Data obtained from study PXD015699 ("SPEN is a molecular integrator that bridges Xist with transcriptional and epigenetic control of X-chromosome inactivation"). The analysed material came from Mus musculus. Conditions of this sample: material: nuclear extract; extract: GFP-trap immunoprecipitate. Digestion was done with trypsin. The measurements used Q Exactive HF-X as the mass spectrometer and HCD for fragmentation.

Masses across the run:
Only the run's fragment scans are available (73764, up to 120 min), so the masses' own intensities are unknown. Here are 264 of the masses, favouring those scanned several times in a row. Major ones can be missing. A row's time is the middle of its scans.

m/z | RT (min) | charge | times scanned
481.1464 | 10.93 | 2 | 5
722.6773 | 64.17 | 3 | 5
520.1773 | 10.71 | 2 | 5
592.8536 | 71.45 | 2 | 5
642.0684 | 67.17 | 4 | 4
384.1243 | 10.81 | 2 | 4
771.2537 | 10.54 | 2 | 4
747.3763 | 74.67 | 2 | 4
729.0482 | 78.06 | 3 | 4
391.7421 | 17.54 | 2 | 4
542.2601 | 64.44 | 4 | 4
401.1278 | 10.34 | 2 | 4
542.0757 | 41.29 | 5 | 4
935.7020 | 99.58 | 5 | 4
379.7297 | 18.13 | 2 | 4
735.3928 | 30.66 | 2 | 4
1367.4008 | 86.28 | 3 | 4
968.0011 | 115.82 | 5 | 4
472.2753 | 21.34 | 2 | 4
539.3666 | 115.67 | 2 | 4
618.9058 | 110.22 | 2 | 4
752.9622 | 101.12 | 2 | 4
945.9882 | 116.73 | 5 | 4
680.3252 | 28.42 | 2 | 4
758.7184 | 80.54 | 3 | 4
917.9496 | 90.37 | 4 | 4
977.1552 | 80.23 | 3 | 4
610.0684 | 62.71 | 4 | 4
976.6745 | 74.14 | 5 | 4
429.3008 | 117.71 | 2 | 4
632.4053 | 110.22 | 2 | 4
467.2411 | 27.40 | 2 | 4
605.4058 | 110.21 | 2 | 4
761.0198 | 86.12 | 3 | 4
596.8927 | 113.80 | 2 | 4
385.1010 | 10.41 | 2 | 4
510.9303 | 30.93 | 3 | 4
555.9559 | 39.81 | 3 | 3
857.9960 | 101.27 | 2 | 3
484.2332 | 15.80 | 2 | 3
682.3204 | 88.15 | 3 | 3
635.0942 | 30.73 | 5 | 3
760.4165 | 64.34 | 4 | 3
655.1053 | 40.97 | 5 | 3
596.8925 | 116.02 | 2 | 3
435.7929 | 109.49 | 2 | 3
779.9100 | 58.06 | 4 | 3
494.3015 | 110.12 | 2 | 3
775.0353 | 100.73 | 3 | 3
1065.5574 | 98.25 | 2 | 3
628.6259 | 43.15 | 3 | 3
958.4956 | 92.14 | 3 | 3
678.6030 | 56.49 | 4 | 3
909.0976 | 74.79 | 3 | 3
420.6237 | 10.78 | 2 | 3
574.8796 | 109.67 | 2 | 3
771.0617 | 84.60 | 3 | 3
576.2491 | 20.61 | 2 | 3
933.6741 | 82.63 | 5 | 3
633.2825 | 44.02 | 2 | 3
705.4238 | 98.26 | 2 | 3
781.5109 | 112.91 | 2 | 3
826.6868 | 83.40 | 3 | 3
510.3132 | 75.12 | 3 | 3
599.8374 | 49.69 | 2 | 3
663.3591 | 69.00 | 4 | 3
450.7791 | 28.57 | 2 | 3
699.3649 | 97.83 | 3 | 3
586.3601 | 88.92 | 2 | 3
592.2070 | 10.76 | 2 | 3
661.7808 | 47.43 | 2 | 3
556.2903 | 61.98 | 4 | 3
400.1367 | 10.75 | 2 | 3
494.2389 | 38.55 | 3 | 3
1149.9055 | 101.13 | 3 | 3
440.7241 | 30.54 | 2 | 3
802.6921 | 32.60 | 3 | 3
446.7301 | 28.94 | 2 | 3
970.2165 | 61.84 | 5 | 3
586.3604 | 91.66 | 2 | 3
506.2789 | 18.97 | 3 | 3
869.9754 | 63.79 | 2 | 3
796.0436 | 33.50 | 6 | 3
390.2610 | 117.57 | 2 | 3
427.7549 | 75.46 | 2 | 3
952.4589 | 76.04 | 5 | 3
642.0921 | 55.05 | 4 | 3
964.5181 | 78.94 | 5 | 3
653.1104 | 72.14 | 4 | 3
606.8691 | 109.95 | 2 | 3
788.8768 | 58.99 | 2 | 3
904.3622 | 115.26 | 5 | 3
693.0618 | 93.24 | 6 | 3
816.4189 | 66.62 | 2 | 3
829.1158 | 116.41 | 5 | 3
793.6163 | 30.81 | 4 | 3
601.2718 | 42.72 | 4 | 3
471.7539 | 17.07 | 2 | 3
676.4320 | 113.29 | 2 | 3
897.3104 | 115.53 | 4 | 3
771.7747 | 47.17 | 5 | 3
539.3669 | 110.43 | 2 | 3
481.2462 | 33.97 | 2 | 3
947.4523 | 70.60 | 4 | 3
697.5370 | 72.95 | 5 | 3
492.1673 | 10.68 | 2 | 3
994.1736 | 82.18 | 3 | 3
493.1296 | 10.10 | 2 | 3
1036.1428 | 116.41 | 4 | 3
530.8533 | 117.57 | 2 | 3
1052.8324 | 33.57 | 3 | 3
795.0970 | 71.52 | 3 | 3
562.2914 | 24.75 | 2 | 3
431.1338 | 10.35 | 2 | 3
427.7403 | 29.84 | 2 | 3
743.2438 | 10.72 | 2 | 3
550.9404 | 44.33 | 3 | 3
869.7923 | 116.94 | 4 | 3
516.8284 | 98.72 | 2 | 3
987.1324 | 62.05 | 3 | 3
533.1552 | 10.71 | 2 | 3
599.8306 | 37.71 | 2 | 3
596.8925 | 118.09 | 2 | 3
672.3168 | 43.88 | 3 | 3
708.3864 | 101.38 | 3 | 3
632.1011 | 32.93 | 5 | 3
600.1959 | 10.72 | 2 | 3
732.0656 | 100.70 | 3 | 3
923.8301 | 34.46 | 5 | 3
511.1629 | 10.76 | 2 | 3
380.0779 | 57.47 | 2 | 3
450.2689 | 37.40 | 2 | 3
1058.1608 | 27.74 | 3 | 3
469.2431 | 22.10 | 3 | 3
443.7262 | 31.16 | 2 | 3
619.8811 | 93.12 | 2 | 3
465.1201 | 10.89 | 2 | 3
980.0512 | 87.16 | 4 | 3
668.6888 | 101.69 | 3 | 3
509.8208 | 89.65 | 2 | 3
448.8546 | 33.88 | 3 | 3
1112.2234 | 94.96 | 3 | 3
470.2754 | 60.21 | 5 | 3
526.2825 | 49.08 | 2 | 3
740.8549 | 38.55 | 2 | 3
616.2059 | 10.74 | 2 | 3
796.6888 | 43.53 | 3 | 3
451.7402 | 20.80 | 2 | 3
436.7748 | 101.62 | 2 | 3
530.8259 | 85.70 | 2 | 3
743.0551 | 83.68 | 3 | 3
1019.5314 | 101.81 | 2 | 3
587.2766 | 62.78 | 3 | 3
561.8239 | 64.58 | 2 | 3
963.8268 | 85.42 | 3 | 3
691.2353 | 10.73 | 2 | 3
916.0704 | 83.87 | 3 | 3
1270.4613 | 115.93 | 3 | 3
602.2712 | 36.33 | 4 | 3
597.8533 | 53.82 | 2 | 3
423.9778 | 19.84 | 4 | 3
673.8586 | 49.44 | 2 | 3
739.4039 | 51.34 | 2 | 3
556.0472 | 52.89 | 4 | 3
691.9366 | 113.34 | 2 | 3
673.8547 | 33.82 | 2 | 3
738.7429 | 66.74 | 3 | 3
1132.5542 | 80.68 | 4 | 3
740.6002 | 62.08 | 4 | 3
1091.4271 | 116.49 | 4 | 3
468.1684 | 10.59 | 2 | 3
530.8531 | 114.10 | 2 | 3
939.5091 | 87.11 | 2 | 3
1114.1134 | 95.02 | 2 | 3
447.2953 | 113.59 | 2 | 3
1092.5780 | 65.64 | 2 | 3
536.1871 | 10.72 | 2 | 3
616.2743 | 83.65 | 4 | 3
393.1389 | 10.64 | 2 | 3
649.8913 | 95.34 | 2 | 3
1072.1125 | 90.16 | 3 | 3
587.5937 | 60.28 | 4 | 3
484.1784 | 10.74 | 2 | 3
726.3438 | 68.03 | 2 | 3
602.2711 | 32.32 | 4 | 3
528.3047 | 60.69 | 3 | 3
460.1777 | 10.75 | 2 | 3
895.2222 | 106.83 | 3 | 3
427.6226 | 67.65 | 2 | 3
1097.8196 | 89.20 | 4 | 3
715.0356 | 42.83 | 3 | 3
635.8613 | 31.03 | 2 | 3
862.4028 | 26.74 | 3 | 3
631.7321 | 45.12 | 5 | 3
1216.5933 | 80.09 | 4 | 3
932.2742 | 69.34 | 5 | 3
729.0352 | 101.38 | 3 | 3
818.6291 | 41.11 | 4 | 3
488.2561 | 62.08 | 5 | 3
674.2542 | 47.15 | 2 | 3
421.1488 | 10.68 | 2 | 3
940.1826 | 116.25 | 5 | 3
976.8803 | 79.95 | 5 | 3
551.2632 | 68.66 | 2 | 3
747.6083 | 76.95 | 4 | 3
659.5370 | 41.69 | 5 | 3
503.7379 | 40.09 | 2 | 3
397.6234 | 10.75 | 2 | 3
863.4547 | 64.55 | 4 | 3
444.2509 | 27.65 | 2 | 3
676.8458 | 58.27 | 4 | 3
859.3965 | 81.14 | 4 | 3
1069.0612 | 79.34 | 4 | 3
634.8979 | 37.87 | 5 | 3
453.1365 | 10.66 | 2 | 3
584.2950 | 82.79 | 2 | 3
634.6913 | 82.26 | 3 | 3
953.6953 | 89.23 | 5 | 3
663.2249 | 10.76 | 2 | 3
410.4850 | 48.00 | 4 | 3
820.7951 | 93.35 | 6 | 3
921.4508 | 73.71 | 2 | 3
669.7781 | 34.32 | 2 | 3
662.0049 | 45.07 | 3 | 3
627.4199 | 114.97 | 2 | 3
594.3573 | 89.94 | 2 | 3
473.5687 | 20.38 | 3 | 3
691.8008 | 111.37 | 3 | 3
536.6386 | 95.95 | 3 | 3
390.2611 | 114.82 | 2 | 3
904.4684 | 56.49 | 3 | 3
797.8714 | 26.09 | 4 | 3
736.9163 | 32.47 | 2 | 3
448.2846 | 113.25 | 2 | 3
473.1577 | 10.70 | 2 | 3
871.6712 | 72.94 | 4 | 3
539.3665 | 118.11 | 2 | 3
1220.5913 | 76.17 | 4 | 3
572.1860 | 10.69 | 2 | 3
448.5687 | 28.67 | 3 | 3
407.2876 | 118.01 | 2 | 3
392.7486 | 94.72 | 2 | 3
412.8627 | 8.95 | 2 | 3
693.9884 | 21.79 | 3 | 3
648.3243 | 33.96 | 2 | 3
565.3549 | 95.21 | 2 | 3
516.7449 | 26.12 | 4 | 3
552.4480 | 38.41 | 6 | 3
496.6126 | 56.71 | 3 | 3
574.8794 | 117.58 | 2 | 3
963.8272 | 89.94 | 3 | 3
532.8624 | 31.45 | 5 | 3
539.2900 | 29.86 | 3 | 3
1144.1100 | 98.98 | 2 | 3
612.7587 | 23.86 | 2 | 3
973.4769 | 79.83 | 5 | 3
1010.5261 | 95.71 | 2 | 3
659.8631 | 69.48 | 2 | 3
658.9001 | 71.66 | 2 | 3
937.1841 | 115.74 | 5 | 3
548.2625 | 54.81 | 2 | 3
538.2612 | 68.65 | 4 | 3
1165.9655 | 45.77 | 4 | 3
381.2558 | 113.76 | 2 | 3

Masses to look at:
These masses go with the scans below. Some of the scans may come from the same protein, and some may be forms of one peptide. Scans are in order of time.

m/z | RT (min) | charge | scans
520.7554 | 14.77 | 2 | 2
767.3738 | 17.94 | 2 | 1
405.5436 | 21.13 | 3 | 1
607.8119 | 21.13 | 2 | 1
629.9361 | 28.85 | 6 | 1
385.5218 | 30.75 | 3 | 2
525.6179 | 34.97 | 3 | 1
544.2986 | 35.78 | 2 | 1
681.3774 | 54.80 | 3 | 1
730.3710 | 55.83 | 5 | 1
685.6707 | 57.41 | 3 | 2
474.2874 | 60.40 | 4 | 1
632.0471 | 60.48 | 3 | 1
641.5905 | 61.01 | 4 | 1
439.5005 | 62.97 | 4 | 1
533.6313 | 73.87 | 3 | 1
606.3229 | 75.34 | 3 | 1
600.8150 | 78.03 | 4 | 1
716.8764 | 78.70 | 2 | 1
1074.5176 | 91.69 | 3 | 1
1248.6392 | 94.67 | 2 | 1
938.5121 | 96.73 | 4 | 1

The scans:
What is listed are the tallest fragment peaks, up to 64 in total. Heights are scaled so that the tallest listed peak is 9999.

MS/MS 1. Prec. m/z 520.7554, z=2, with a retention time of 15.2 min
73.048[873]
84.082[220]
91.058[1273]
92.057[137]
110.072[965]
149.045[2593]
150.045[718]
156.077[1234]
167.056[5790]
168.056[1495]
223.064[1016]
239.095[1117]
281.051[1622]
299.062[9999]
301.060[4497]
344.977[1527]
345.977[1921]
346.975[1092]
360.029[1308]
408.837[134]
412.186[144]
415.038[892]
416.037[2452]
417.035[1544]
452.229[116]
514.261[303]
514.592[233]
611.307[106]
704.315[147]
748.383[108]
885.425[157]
Assignments: none
Shortlist: none found

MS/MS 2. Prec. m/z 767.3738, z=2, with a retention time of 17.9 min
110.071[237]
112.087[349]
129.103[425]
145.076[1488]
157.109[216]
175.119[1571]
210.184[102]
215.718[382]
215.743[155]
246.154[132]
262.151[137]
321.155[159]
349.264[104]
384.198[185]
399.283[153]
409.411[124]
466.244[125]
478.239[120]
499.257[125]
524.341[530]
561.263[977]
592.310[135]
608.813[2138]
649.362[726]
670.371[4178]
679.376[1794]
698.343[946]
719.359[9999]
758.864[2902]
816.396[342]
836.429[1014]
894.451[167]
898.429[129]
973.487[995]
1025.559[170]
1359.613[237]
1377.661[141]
Assignments: immonium H at 110.071, immonium R-NH3 at 112.087, y1-H2O at 157.109, y1 at 175.119, y2-NH3 at 321.155, y3 at 466.244, y8-H2O 2+ at 478.239, b5 at 561.263, y10 2+ at 608.813, parent-NH3 2+ at 758.864, y7 at 836.429, b8 at 894.451, y8 at 973.487, b12 at 1359.613
Shortlist:
* TSESRHPVSSQYR	secure, 99%
Source protein: Doublesex- and mab-3-related transcription factor 1 (Dmrt1, Q9QZ59)

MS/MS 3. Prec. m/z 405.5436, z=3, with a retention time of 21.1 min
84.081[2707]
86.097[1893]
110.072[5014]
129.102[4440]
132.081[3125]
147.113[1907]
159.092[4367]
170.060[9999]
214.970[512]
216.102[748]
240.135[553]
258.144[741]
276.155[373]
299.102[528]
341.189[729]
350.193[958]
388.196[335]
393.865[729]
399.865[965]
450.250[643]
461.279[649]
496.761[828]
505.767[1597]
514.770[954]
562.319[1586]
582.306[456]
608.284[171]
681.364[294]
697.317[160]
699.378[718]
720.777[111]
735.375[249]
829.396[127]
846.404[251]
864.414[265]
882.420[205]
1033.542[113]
Assignments: immonium K-NH3 at 84.081, immonium L/I at 86.097, immonium H at 110.072, y1-H2O at 129.102, y1 at 147.113, immonium W at 159.092, y2-H2O at 258.144, y2 at 276.155, y6-H2O 2+ at 341.189, y6 2+ at 350.193, parent-NH3 3+ at 399.865, y8 2+ at 450.250, y9-H2O 2+ at 505.767, y9 2+ at 514.770, y5 at 562.319, y6-H2O at 681.364, y6 at 699.378
Shortlist:
* WESLHTGKEK	secure, 99%
Source protein: Thyroid hormone receptor-associated protein 3 (Thrap3, Q569Z6)

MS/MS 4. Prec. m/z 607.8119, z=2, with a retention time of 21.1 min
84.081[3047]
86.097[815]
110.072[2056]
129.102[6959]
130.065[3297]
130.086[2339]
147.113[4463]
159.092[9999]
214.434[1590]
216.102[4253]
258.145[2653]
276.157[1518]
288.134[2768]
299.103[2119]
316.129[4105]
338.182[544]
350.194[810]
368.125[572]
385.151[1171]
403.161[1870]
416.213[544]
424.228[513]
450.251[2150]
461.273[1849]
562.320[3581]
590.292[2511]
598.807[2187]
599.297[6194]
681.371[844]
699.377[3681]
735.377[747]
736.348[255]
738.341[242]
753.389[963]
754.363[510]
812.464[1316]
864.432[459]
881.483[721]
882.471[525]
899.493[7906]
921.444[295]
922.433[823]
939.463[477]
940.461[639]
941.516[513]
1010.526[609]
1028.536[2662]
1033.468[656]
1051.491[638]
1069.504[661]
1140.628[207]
The same neutral mass as scan 3, at another charge and at about the same time. Recurring here: that scan's y1, y2, y5, y6, y6 2+ and y8 2+.
Assignments: immonium K-NH3 at 84.081, immonium L/I at 86.097, immonium H at 110.072, y1-H2O at 129.102, y1-NH3 at 130.086, y1 at 147.113, immonium W at 159.092, y2-H2O at 258.145, y2 at 276.157, a2 at 288.134, b2 at 316.129, internal SLH at 338.182, y6 2+ at 350.194, b3-H2O at 385.151, b3 at 403.161, internal TGKE at 416.213, internal HTGK at 424.228, y8 2+ at 450.251, y4 at 461.273, y5 at 562.320, parent-H2O 2+ at 598.807, parent-NH3 2+ at 599.297, y6-H2O at 681.371, y6 at 699.377, b6-H2O at 736.348, y7 at 812.464, y8-H2O at 881.483, y8-NH3 at 882.471, y8 at 899.493, b8-NH3 at 922.433, b8 at 939.463, y9-H2O at 1010.526, y9 at 1028.536, b9-NH3 at 1051.491
Shortlist:
* WESLHTGKEK	secure, 99%
Source protein: Thyroid hormone receptor-associated protein 3 (Thrap3, Q569Z6)

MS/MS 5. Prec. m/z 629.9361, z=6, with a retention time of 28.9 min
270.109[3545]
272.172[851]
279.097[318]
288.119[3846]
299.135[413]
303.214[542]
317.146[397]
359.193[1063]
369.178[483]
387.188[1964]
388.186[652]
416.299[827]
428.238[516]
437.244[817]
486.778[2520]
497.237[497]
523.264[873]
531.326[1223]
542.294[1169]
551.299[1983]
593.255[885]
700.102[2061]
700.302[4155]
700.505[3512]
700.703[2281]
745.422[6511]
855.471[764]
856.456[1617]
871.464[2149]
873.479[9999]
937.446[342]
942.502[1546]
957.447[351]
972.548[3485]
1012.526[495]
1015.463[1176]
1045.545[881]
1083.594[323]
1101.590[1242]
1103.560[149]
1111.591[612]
Assignments: none
Shortlist: unknown

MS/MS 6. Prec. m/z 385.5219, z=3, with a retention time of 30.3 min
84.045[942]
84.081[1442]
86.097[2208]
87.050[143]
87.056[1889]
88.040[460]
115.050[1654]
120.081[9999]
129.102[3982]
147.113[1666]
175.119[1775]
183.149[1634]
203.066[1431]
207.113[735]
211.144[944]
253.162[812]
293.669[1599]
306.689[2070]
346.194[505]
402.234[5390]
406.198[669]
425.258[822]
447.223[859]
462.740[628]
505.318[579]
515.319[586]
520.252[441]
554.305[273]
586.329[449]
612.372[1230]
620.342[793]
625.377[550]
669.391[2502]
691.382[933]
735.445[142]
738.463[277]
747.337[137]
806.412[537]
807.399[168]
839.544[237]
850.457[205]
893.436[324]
Assignments: immonium K-NH3 at 84.081, a2 at 87.056, immonium D at 88.040, b2 at 115.050, immonium F at 120.081, y1-H2O at 129.102, y1 at 147.113, y4 2+ at 253.162, y6 2+ at 346.194, y8 2+ at 447.223, y4 at 505.318, y5 at 620.342, y6 at 691.382, y7 at 806.412, y8 at 893.436
Shortlist:
* GGFSDADVKMK	secure, 99%
Source protein: Thyroid hormone receptor-associated protein 3 (Thrap3, Q569Z6)

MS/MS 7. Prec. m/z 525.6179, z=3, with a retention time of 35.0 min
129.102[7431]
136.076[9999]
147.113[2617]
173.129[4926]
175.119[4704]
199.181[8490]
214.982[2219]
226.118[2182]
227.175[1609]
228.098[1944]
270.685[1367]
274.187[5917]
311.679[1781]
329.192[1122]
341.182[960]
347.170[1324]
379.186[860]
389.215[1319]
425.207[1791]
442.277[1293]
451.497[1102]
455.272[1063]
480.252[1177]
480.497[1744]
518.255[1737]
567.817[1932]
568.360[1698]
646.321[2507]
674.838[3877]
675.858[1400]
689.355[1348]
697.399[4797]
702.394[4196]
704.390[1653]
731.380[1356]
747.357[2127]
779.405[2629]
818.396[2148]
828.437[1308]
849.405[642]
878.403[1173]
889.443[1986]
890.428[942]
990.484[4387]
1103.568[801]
Assignments: y1 at 175.119, a2 at 199.181, b2 at 227.175, y12 2+ at 674.838, y5 at 689.355, y13 2+ at 731.380, y6 at 818.396, y7 at 889.443, y8 at 990.484, y9 at 1103.568
Shortlist:
* LLGSTLTAEEKQER	secure, 99%
Source protein: Actin-related protein 5 (Actr5, Q80US4)
Another precursor seems to contribute: AIRNIEMTQEDVR [z=3] - y2 at 274.187, y3 at 389.215, b4 at 455.272, y4 at 518.255, b5 at 568.360, b6 at 697.399, b7 at 828.437, y7 at 878.403

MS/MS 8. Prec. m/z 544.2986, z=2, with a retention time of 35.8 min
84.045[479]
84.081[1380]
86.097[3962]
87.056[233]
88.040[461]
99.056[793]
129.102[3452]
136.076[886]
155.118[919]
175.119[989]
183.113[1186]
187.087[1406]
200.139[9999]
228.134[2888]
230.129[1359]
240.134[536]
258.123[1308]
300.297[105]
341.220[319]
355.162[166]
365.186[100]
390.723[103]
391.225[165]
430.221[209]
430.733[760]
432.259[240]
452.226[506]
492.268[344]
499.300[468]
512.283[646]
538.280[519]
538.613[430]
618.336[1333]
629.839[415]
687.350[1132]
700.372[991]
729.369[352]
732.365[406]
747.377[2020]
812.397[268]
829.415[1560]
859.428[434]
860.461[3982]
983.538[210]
Assignments: immonium E-H2O at 84.045, immonium K-NH3 at 84.081, immonium L/I at 86.097, a1 at 87.056, y1-H2O at 129.102, a2 at 200.139, b2 at 228.134, b3 at 341.220, y5-H2O 2+ at 365.186, y6 2+ at 430.733, y3 at 432.259, y4 at 618.336, y5-H2O at 729.369, y5 at 747.377, y6 at 860.461
Shortlist:
* NIIEWREK	secure, 98%
Source protein: S1 RNA-binding domain-containing protein 1 (Srbd1, Q497V5)

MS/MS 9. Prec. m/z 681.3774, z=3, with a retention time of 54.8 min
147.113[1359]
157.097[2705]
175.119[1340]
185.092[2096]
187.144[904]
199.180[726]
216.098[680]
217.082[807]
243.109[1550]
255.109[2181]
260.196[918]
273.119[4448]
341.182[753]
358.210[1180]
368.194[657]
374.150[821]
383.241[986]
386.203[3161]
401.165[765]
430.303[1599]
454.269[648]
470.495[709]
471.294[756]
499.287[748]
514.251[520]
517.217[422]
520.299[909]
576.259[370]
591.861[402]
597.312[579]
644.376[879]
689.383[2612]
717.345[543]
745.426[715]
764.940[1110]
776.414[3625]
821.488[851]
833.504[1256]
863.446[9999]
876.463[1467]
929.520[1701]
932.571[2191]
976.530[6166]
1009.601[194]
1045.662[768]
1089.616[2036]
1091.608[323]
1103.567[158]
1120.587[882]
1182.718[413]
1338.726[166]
Assignments: y1 at 147.113, a2 at 157.097, b2 at 185.092, y3 at 383.241, b4 at 401.165, b5 at 514.251, y4 at 520.299, y10 2+ at 591.861, y13 2+ at 764.940, y14 2+ at 821.488, y7 at 833.504, y16 2+ at 929.520, y8 at 932.571, y9 at 1045.662, y10 at 1182.718
Shortlist:
* SPSELFAQHIVTIVHHVK	secure, 99%
Source protein: Thyroid hormone receptor-associated protein 3 (Thrap3, Q569Z6)
Another precursor seems to contribute: NQMLMTPTLASR [z=2] - y1 at 175.119, b2 at 243.109, b3 at 374.150, y6 at 644.376, y7 at 745.426, y8 at 876.463, y10 at 1120.587

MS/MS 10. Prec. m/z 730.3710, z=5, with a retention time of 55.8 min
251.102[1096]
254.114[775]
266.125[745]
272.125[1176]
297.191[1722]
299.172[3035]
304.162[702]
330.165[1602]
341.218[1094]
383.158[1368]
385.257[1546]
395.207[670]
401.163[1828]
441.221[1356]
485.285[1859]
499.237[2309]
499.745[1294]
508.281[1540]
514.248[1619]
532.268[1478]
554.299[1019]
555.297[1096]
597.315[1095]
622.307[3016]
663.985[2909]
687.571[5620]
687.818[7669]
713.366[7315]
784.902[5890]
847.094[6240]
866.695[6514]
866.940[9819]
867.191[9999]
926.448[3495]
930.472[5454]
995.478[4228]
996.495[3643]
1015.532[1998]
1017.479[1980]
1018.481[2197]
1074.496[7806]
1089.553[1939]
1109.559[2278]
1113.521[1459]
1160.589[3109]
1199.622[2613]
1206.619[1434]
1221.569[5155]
Assignments: b3-H2O at 254.114, b3 at 272.125, y2 at 304.162, internal SEL at 330.165, b4-H2O at 383.158, b4 at 401.163, y3 at 441.221, b9 2+ at 499.237, b5 at 514.248, y4 at 554.299, y16 2+ at 926.448, y26 3+ at 996.495, y9 at 1017.479, y9 13C at 1018.481, y10 at 1074.496, y20-H2O 2+ at 1160.589, y11 at 1221.569
Shortlist:
* SPSELFAQHIVTIVHHVKEHHFGSSGMTLHER	probable, 90%
Source protein: Thyroid hormone receptor-associated protein 3 (Thrap3, Q569Z6)

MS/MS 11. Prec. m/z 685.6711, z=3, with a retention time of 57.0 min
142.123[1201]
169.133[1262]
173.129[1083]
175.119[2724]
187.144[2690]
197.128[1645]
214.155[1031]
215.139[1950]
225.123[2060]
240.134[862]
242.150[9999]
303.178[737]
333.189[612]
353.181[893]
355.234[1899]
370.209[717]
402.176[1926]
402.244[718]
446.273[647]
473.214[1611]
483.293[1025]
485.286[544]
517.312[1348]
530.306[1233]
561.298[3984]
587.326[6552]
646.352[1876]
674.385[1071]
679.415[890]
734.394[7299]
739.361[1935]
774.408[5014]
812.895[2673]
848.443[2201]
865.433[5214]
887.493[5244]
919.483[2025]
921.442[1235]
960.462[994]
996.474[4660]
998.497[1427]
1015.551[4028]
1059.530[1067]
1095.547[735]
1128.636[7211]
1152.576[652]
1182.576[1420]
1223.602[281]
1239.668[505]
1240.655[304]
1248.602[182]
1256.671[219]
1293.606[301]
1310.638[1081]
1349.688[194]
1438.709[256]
Assignments: y1 at 175.119, a2 at 187.144, b2-H2O at 197.128, b2 at 215.139, y3 at 402.244, y4 at 530.306, y5 at 587.326, y6 at 734.394, y7 at 865.433, b9 at 960.462, y8 at 996.474, b10 at 1059.530, y9 at 1095.547, y10 at 1182.576, y11-NH3 at 1293.606, y11 at 1310.638
Shortlist:
* LTSDAEKQSVMMFGQNLR	secure, 99%
Source protein: S1 RNA-binding domain-containing protein 1 (Srbd1, Q497V5)
Another precursor seems to contribute: IQLQIQETLQR [z=2] - b2 at 242.150, y2 at 303.178, b3 at 355.234, b4 at 483.293, y4 at 517.312, y5 at 646.352, y6 at 774.408, y7 at 887.493, y8 at 1015.551, y9 at 1128.636

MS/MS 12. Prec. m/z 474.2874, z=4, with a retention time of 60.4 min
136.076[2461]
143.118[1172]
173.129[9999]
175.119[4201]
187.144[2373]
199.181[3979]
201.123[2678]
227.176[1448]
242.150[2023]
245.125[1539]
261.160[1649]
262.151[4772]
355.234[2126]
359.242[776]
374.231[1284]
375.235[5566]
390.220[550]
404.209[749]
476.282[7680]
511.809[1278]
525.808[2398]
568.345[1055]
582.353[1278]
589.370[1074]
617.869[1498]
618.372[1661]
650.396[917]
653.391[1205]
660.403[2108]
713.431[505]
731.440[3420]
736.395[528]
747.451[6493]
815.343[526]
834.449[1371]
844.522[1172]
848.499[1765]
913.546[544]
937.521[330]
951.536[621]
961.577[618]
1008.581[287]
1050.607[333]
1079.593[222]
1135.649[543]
Assignments: immonium Y at 136.076, internal LS-CO at 173.129, y1 at 175.119, a2 at 199.181, internal LS at 201.123, b2 at 227.176, internal LQ at 242.150, y2-NH3 at 245.125, y2 at 262.151, b3 at 355.234, y3 at 375.235, y4 at 476.282, b9 2+ at 525.808, b10 2+ at 582.353, y5 at 589.370, b11 2+ at 617.869, b11 2+ 13C at 618.372, b12 2+ at 653.391, y6 at 660.403, y7-H2O at 713.431, y7 at 731.440, y8 at 844.522, b8 at 913.546, b9 at 1050.607, y11 at 1135.649
Shortlist:
* LLQLKYPGHLAAITLSR	secure, 99%
Source protein: Actin-related protein 5 (Actr5, Q80US4)

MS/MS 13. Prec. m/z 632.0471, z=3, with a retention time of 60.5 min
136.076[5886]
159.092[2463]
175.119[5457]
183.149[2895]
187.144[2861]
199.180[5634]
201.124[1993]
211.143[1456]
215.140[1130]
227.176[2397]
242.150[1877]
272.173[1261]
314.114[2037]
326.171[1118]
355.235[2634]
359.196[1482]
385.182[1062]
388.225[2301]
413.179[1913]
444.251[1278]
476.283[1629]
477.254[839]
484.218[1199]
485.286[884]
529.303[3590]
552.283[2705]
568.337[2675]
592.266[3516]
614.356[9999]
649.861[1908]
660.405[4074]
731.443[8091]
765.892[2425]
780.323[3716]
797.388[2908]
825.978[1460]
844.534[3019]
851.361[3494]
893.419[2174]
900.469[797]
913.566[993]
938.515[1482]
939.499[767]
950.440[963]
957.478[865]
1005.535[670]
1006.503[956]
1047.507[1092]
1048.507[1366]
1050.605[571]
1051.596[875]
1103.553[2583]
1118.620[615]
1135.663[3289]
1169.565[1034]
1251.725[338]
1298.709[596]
Same neutral mass as scan 12, in a different charge state and at about the same time. Recurring here: that scan's b8, b9, y1, y4, y6, y7, y8 and y11.
Assignments: immonium Y at 136.076, y1 at 175.119, a2 at 199.180, b2 at 227.176, b3 at 355.235, y4 at 476.283, y11 2+ at 568.337, y12 2+ at 649.861, y6 at 660.405, y7 at 731.443, y15-NH3 2+ at 825.978, y8 at 844.534, b8 at 913.566, b9 at 1050.605, y11-NH3 at 1118.620, y11 at 1135.663, y12 at 1298.709
Shortlist:
* LLQLKYPGHLAAITLSR	secure, 99%
Source protein: Actin-related protein 5 (Actr5, Q80US4)

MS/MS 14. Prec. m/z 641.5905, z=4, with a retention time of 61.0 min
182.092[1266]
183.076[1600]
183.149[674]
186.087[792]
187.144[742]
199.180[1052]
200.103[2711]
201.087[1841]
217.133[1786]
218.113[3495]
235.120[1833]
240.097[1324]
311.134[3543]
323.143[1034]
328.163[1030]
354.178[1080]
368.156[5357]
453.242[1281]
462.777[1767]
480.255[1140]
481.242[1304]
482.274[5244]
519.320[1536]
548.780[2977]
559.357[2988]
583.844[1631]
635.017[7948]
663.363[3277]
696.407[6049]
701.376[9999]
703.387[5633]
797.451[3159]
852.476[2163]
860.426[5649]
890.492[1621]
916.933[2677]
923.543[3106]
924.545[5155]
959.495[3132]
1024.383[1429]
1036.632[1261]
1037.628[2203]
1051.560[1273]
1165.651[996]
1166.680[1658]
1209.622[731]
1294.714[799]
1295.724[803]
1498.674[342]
Assignments: y2-H2O at 200.103, y2-NH3 at 201.087, y2 at 218.113, b8 2+ at 480.255, b9 2+ at 548.780, b17 3+ at 663.363, b18 3+ at 701.376, b7 at 860.426, b15 2+ at 890.492, b8 at 959.495, b18 2+ at 1051.560
Shortlist:
* TYRPLNDVHIKDITIHANPFAQ	probable, 90%
Source protein: Peptidyl-prolyl cis-trans isomerase-like 3 (Ppil3, Q9D6L8)

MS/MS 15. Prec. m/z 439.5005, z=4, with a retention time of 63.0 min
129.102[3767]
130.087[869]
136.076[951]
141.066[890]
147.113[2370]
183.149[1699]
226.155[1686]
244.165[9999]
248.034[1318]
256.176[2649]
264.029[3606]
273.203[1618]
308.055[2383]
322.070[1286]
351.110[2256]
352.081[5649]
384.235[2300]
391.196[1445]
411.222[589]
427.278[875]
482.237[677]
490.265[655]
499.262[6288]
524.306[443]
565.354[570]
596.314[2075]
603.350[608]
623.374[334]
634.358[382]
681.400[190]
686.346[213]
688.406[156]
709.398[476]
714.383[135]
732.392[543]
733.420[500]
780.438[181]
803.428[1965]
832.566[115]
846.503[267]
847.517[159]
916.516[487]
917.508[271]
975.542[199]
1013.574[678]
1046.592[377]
Assignments: y1-H2O at 129.102, y1-NH3 at 130.087, y1 at 147.113, y2-H2O at 226.155, y2 at 244.165, b2 at 256.176, b3 at 384.235, internal KFD at 391.196, internal PLAE at 411.222, b4-NH3 at 482.237, internal VKFD at 490.265, b4 at 499.262, internal PLAEL at 524.306, b5 at 596.314, internal PLAELV at 623.374, y5 at 634.358, a6 at 681.400, b6 at 709.398, y6 at 733.420, b7 at 780.438, y7 at 846.503, y8 at 975.542, y9 at 1046.592
Shortlist:
* RVQDPLAELVKFDPK	secure, 99%
Source protein: S1 RNA-binding domain-containing protein 1 (Srbd1, Q497V5)

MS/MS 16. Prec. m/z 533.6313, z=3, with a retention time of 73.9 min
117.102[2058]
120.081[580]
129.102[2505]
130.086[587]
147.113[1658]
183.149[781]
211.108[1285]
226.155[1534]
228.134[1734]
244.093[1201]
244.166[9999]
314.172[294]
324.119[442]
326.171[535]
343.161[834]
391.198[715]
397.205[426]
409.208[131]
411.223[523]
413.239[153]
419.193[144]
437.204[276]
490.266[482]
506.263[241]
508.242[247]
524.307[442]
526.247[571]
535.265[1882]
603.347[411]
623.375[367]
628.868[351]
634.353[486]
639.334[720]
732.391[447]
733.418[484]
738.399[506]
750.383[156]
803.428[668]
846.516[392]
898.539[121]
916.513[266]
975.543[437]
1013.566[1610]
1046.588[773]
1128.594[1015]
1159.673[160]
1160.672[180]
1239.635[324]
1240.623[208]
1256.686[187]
Against scan 15, this peptide measures about 156.10 Da lighter. Recurring here: scan 15's y1, y2, y5, y6, y7, y8 and y9. Shifted by that mass: scan 15's b3 to 228.134 (b2 here), b4 to 343.161 (b3 here).
Assignments: immonium F at 120.081, y1-H2O at 129.102, y1-NH3 at 130.086, y1 at 147.113, b2-NH3 at 211.108, y2-H2O at 226.155, b2 at 228.134, internal QD at 244.093, y2 at 244.166, internal LAE at 314.172, internal DPL at 326.171, b3 at 343.161, internal KFD at 391.198, internal DPLA at 397.205, internal PLAE at 411.223, internal AELV at 413.239, internal VKFD at 490.266, y4 at 506.263, internal PLAEL at 524.307, internal PLAELV at 623.375, y11 2+ at 628.868, y5 at 634.353, y6 at 733.418, y7 at 846.516, y8 at 975.543, y9 at 1046.588, y10 at 1159.673, y10 13C at 1160.672
Shortlist:
* VQDPLAELVKFDPK	secure, 99%
Source protein: S1 RNA-binding domain-containing protein 1 (Srbd1, Q497V5)

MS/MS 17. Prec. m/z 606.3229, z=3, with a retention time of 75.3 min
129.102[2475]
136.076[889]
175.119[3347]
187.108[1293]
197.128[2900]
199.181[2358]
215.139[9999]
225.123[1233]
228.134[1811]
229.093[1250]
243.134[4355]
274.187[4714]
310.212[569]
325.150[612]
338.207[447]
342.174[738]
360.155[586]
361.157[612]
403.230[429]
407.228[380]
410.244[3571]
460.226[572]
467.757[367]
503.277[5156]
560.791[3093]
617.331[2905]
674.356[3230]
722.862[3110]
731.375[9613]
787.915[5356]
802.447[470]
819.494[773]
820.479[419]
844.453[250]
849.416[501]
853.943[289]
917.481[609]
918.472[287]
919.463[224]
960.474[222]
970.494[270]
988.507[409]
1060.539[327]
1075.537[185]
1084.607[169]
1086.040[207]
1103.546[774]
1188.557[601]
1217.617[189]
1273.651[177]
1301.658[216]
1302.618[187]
Assignments: y1 at 175.119, a2 at 215.139, b2-H2O at 225.123, internal IN at 228.134, internal NN at 229.093, b2 at 243.134, y2 at 274.187, b3-H2O at 338.207, internal INN at 342.174, y3 at 403.230, y6 2+ at 410.244, y7 2+ at 467.757, y8 2+ at 503.277, y9 2+ at 560.791, y10 2+ at 617.331, y11 2+ at 674.356, y12-NH3 2+ at 722.862, y12 2+ at 731.375, y13 2+ at 787.915, y6-NH3 at 802.447, y6 at 819.494, y14 2+ at 844.453, y7-NH3 at 917.481, y8-NH3 at 988.507, y9-NH3 at 1103.546
Shortlist:
* ELINNLDADFLREVR	secure, 99%
Source protein: S1 RNA-binding domain-containing protein 1 (Srbd1, Q497V5)

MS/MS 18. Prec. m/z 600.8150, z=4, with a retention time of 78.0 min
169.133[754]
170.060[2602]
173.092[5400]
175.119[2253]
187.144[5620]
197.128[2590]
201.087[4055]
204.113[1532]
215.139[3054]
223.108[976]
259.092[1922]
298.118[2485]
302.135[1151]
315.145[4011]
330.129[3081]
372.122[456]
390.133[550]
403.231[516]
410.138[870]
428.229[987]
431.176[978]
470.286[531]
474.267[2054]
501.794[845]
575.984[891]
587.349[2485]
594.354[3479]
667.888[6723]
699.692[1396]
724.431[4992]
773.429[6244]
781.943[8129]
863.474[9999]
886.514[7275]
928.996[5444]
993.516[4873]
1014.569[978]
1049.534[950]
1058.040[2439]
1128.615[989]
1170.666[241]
Assignments: internal TA at 173.092, y1 at 175.119, a2 at 187.144, b2-H2O at 197.128, internal AE at 201.087, b2 at 215.139, internal EE at 259.092, internal TAE at 302.135, internal AEE at 330.129, internal EEM-H2O at 372.122, internal EEM at 390.133, internal MYD at 410.138, internal TAEE at 431.176, y8 2+ at 501.794, y14 3+ at 575.984, y10 2+ at 594.354, y11 2+ at 667.888, y12 2+ at 724.431, y13-NH3 2+ at 773.429, y13 2+ at 781.943, y14 2+ at 863.474, y15 2+ at 928.996, y16 2+ at 993.516, y17-NH3 2+ at 1049.534, y17 2+ at 1058.040, y10-NH3 at 1170.666
Shortlist:
* ITAEEMYDIFGKYGPIRQIR	secure, 99%
Source protein: Splicing factor 3B subunit 6 (Sf3b6, P59708)
Another precursor seems to contribute: WQIWLAVER [z=2] - b2 at 315.145, y3 at 403.231, b3 at 428.229, y4 at 474.267, y5 at 587.349, y7 at 886.514, y8 at 1014.569

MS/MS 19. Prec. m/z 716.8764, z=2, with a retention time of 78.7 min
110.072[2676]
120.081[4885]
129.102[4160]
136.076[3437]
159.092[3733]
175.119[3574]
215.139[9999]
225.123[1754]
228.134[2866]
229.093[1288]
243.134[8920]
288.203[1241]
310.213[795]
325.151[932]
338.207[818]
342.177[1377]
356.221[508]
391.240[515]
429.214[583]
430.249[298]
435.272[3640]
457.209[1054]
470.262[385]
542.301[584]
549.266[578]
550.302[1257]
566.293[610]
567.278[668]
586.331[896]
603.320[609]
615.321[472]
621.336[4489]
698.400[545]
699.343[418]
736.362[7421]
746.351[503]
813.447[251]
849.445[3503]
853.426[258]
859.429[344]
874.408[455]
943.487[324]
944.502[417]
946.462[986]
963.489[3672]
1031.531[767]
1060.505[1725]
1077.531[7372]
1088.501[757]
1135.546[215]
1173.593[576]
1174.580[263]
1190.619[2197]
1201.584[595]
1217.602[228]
Assignments: immonium F at 120.081, y1 at 175.119, a2 at 215.139, b2-H2O at 225.123, internal IN at 228.134, internal NN at 229.093, b2 at 243.134, y2 at 288.203, b3-H2O at 338.207, internal INN at 342.177, b3 at 356.221, y3 at 435.272, b4 at 470.262, y4 at 550.302, b5-H2O at 566.293, b5-NH3 at 567.278, y5-H2O at 603.320, y5 at 621.336, y6 at 736.362, y7 at 849.445, y8-NH3 at 946.462, y8 at 963.489, y9-NH3 at 1060.505, y9 at 1077.531, y10-NH3 at 1173.593, y10 at 1190.619
Shortlist:
* ELINNLDADFLR	secure, 99%
Source protein: S1 RNA-binding domain-containing protein 1 (Srbd1, Q497V5)

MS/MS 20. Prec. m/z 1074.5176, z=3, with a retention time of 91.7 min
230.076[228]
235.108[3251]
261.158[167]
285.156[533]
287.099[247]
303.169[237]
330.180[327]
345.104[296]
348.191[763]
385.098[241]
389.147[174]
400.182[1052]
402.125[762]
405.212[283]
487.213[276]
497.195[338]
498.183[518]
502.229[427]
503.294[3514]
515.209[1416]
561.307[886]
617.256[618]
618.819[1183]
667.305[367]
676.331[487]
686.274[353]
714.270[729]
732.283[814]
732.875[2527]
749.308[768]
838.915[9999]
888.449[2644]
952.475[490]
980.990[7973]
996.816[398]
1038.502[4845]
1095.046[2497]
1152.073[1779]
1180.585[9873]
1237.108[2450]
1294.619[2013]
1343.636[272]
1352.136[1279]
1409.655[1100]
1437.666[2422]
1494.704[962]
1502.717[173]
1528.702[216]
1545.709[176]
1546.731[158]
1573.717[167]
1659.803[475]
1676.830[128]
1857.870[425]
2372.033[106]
Assignments: internal ND at 230.076, b2 at 235.108, internal FL at 261.158, internal LGN at 285.156, internal GND at 287.099, b3-H2O at 330.180, internal NDD at 345.104, b3 at 348.191, internal LGND at 400.182, internal GNDD at 402.125, b4 at 405.212, b5-NH3 at 502.229, y5 at 503.294, y10 2+ at 561.307, b6-NH3 at 617.256, y11 2+ at 618.819, y12 2+ at 676.331, b7-NH3 at 732.283, y13 2+ at 732.875, b7 at 749.308, y15 2+ at 838.915, y16 2+ at 888.449, y17 2+ at 952.475, y18 2+ at 980.990, y19 2+ at 1038.502, y20 2+ at 1095.046, y21 2+ at 1152.073, y22 2+ at 1180.585, y23 2+ at 1237.108, y24 2+ at 1294.619, y25-NH3 2+ at 1343.636, y25 2+ at 1352.136, y27 2+ at 1437.666, b15-NH3 at 1528.702, b15 at 1545.709, y15-NH3 at 1659.803, y15 at 1676.830
Shortlist:
* SFLGNDDIGNLDGQVPDLDDLARYDTGAVR	favoured, 75%

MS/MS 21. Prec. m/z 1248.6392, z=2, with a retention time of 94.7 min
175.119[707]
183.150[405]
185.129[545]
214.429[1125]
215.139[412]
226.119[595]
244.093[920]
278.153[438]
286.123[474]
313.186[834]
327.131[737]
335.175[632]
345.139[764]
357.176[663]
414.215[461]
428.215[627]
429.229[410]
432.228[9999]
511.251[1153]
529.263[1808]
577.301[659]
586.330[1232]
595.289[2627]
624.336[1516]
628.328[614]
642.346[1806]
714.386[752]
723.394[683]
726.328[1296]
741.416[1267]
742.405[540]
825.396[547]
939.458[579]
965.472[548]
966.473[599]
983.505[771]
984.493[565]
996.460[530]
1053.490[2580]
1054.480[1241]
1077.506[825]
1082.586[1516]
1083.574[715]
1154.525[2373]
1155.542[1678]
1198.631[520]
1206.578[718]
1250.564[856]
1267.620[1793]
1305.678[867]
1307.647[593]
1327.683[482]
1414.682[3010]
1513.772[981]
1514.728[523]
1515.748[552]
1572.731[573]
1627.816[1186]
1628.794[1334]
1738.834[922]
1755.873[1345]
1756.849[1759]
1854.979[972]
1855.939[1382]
Assignments: b2 at 185.129, internal TL at 215.139, internal QD at 244.093, y2 at 278.153, internal PGM at 286.123, b3 at 313.186, internal QDT-H2O at 327.131, y3 at 335.175, internal QDT at 345.139, internal IQD at 357.176, y4-H2O at 414.215, b4 at 428.215, y4 at 432.228, b5-H2O at 511.251, b5 at 529.263, y5 at 595.289, b6-H2O at 624.336, b6 at 642.346, b7-H2O at 723.394, y6 at 726.328, b7 at 741.416, y7 at 825.396, y8 at 939.458, b9-NH3 at 966.473, b9 at 983.505, y18 2+ at 984.493, y9 at 996.460, y10 at 1053.490, b10 at 1082.586, y11 at 1154.525, y12 at 1267.620, y13 at 1414.682, y14 at 1513.772, y15 at 1627.816, y16-NH3 at 1738.834, y16 at 1755.873
Shortlist:
* AIQDTLVQNVFLTGGNVMYPGMK	secure, 99%
Source protein: Actin-related protein 5 (Actr5, Q80US4)

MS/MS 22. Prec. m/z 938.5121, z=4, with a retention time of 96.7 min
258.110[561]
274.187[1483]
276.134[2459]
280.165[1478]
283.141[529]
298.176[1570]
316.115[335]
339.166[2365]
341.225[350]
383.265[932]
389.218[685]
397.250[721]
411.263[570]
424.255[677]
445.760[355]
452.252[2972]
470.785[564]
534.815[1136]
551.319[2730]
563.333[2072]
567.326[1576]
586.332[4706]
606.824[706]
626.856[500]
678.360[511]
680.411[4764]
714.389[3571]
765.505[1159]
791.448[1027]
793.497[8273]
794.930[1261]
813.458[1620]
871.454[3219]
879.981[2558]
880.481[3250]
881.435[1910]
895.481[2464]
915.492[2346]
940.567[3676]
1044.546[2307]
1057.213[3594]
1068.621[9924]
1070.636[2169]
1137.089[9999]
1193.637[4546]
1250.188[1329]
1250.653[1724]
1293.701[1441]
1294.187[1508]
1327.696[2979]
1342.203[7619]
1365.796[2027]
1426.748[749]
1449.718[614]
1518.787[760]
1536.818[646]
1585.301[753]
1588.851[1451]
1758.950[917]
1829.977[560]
Assignments: internal EQ at 258.110, internal FQ at 276.134, internal PSL-H2O at 280.165, internal PSL at 298.176, internal GEE at 316.115, b3 at 341.225, y3-H2O at 389.218, b7 2+ at 397.250, internal PSLI at 411.263, y7 2+ at 445.760, b8 2+ at 470.785, b9 2+ at 534.815, y4 at 563.333, b5 at 567.326, b11 2+ at 626.856, y5 at 678.360, b6 at 680.411, a7 at 765.505, y6 at 791.448, b7 at 793.497, y13 2+ at 794.930, y15-NH3 2+ at 871.454, y15 2+ at 879.981, y15 2+ 13C at 880.481, y16 2+ at 915.492, b8 at 940.567, b9 at 1068.621, y20 2+ at 1137.089, y21 2+ at 1193.637, y22 2+ at 1250.188, y23 2+ at 1293.701, y24 2+ at 1342.203, b12 at 1365.796, y13 at 1588.851, y15 at 1758.950, y16 at 1829.977
Shortlist:
* IRAPEIIFQPSLIGEEQAGIAETLHFVLDRYPK	secure, 99%
Source protein: Actin-related protein 5 (Actr5, Q80US4)

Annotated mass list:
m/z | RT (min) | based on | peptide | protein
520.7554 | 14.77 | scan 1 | not assigned | -
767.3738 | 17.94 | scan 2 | TSESRHPVSSQYR | Dmrt1
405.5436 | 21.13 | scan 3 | WESLHTGKEK | Thrap3
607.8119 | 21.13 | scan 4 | WESLHTGKEK | Thrap3
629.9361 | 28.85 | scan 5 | not assigned | -
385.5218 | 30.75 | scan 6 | GGFSDADVKMK | Thrap3
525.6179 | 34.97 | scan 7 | LLGSTLTAEEKQER | Actr5
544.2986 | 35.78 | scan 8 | NIIEWREK | Srbd1
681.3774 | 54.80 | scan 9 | SPSELFAQHIVTIVHHVK | Thrap3
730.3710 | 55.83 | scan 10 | SPSELFAQHIVTIVHHVKEHHFGSSGMTLHER | Thrap3
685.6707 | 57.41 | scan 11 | LTSDAEKQSVMMFGQNLR | Srbd1
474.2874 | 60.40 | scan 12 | LLQLKYPGHLAAITLSR | Actr5
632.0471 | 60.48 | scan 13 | LLQLKYPGHLAAITLSR | Actr5
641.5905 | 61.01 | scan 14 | TYRPLNDVHIKDITIHANPFAQ | Ppil3
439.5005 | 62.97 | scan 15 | RVQDPLAELVKFDPK | Srbd1
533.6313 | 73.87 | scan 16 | VQDPLAELVKFDPK | Srbd1
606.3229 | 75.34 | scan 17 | ELINNLDADFLREVR | Srbd1
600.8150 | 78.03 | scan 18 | ITAEEMYDIFGKYGPIRQIR | Sf3b6
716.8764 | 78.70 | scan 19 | ELINNLDADFLR | Srbd1
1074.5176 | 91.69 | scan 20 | SFLGNDDIGNLDGQVPDLDDLARYDTGAVR (uncertain) | -
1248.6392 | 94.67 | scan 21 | AIQDTLVQNVFLTGGNVMYPGMK | Actr5
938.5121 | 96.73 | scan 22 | IRAPEIIFQPSLIGEEQAGIAETLHFVLDRYPK | Actr5

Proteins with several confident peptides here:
- Scans 3, 4, 6, 9 and 10: 4 peptides of Thyroid hormone receptor-associated protein 3 (Thrap3, Q569Z6). These scans cover residues 376-386, 469-478 and 619-650 of its 951 residues.
- Scans 7, 12, 13, 21 and 22: 4 peptides of Actin-related protein 5 (Actr5, Q80US4). These scans cover residues 225-241, 284-297 and 450-505 of its 605 residues.
- Scans 8, 11, 15, 16, 17 and 19: 6 peptides of S1 RNA-binding domain-containing protein 1 (Srbd1, Q497V5). These scans cover residues 246-260, 504-521, 656-670 and 726-733 of its 982 residues.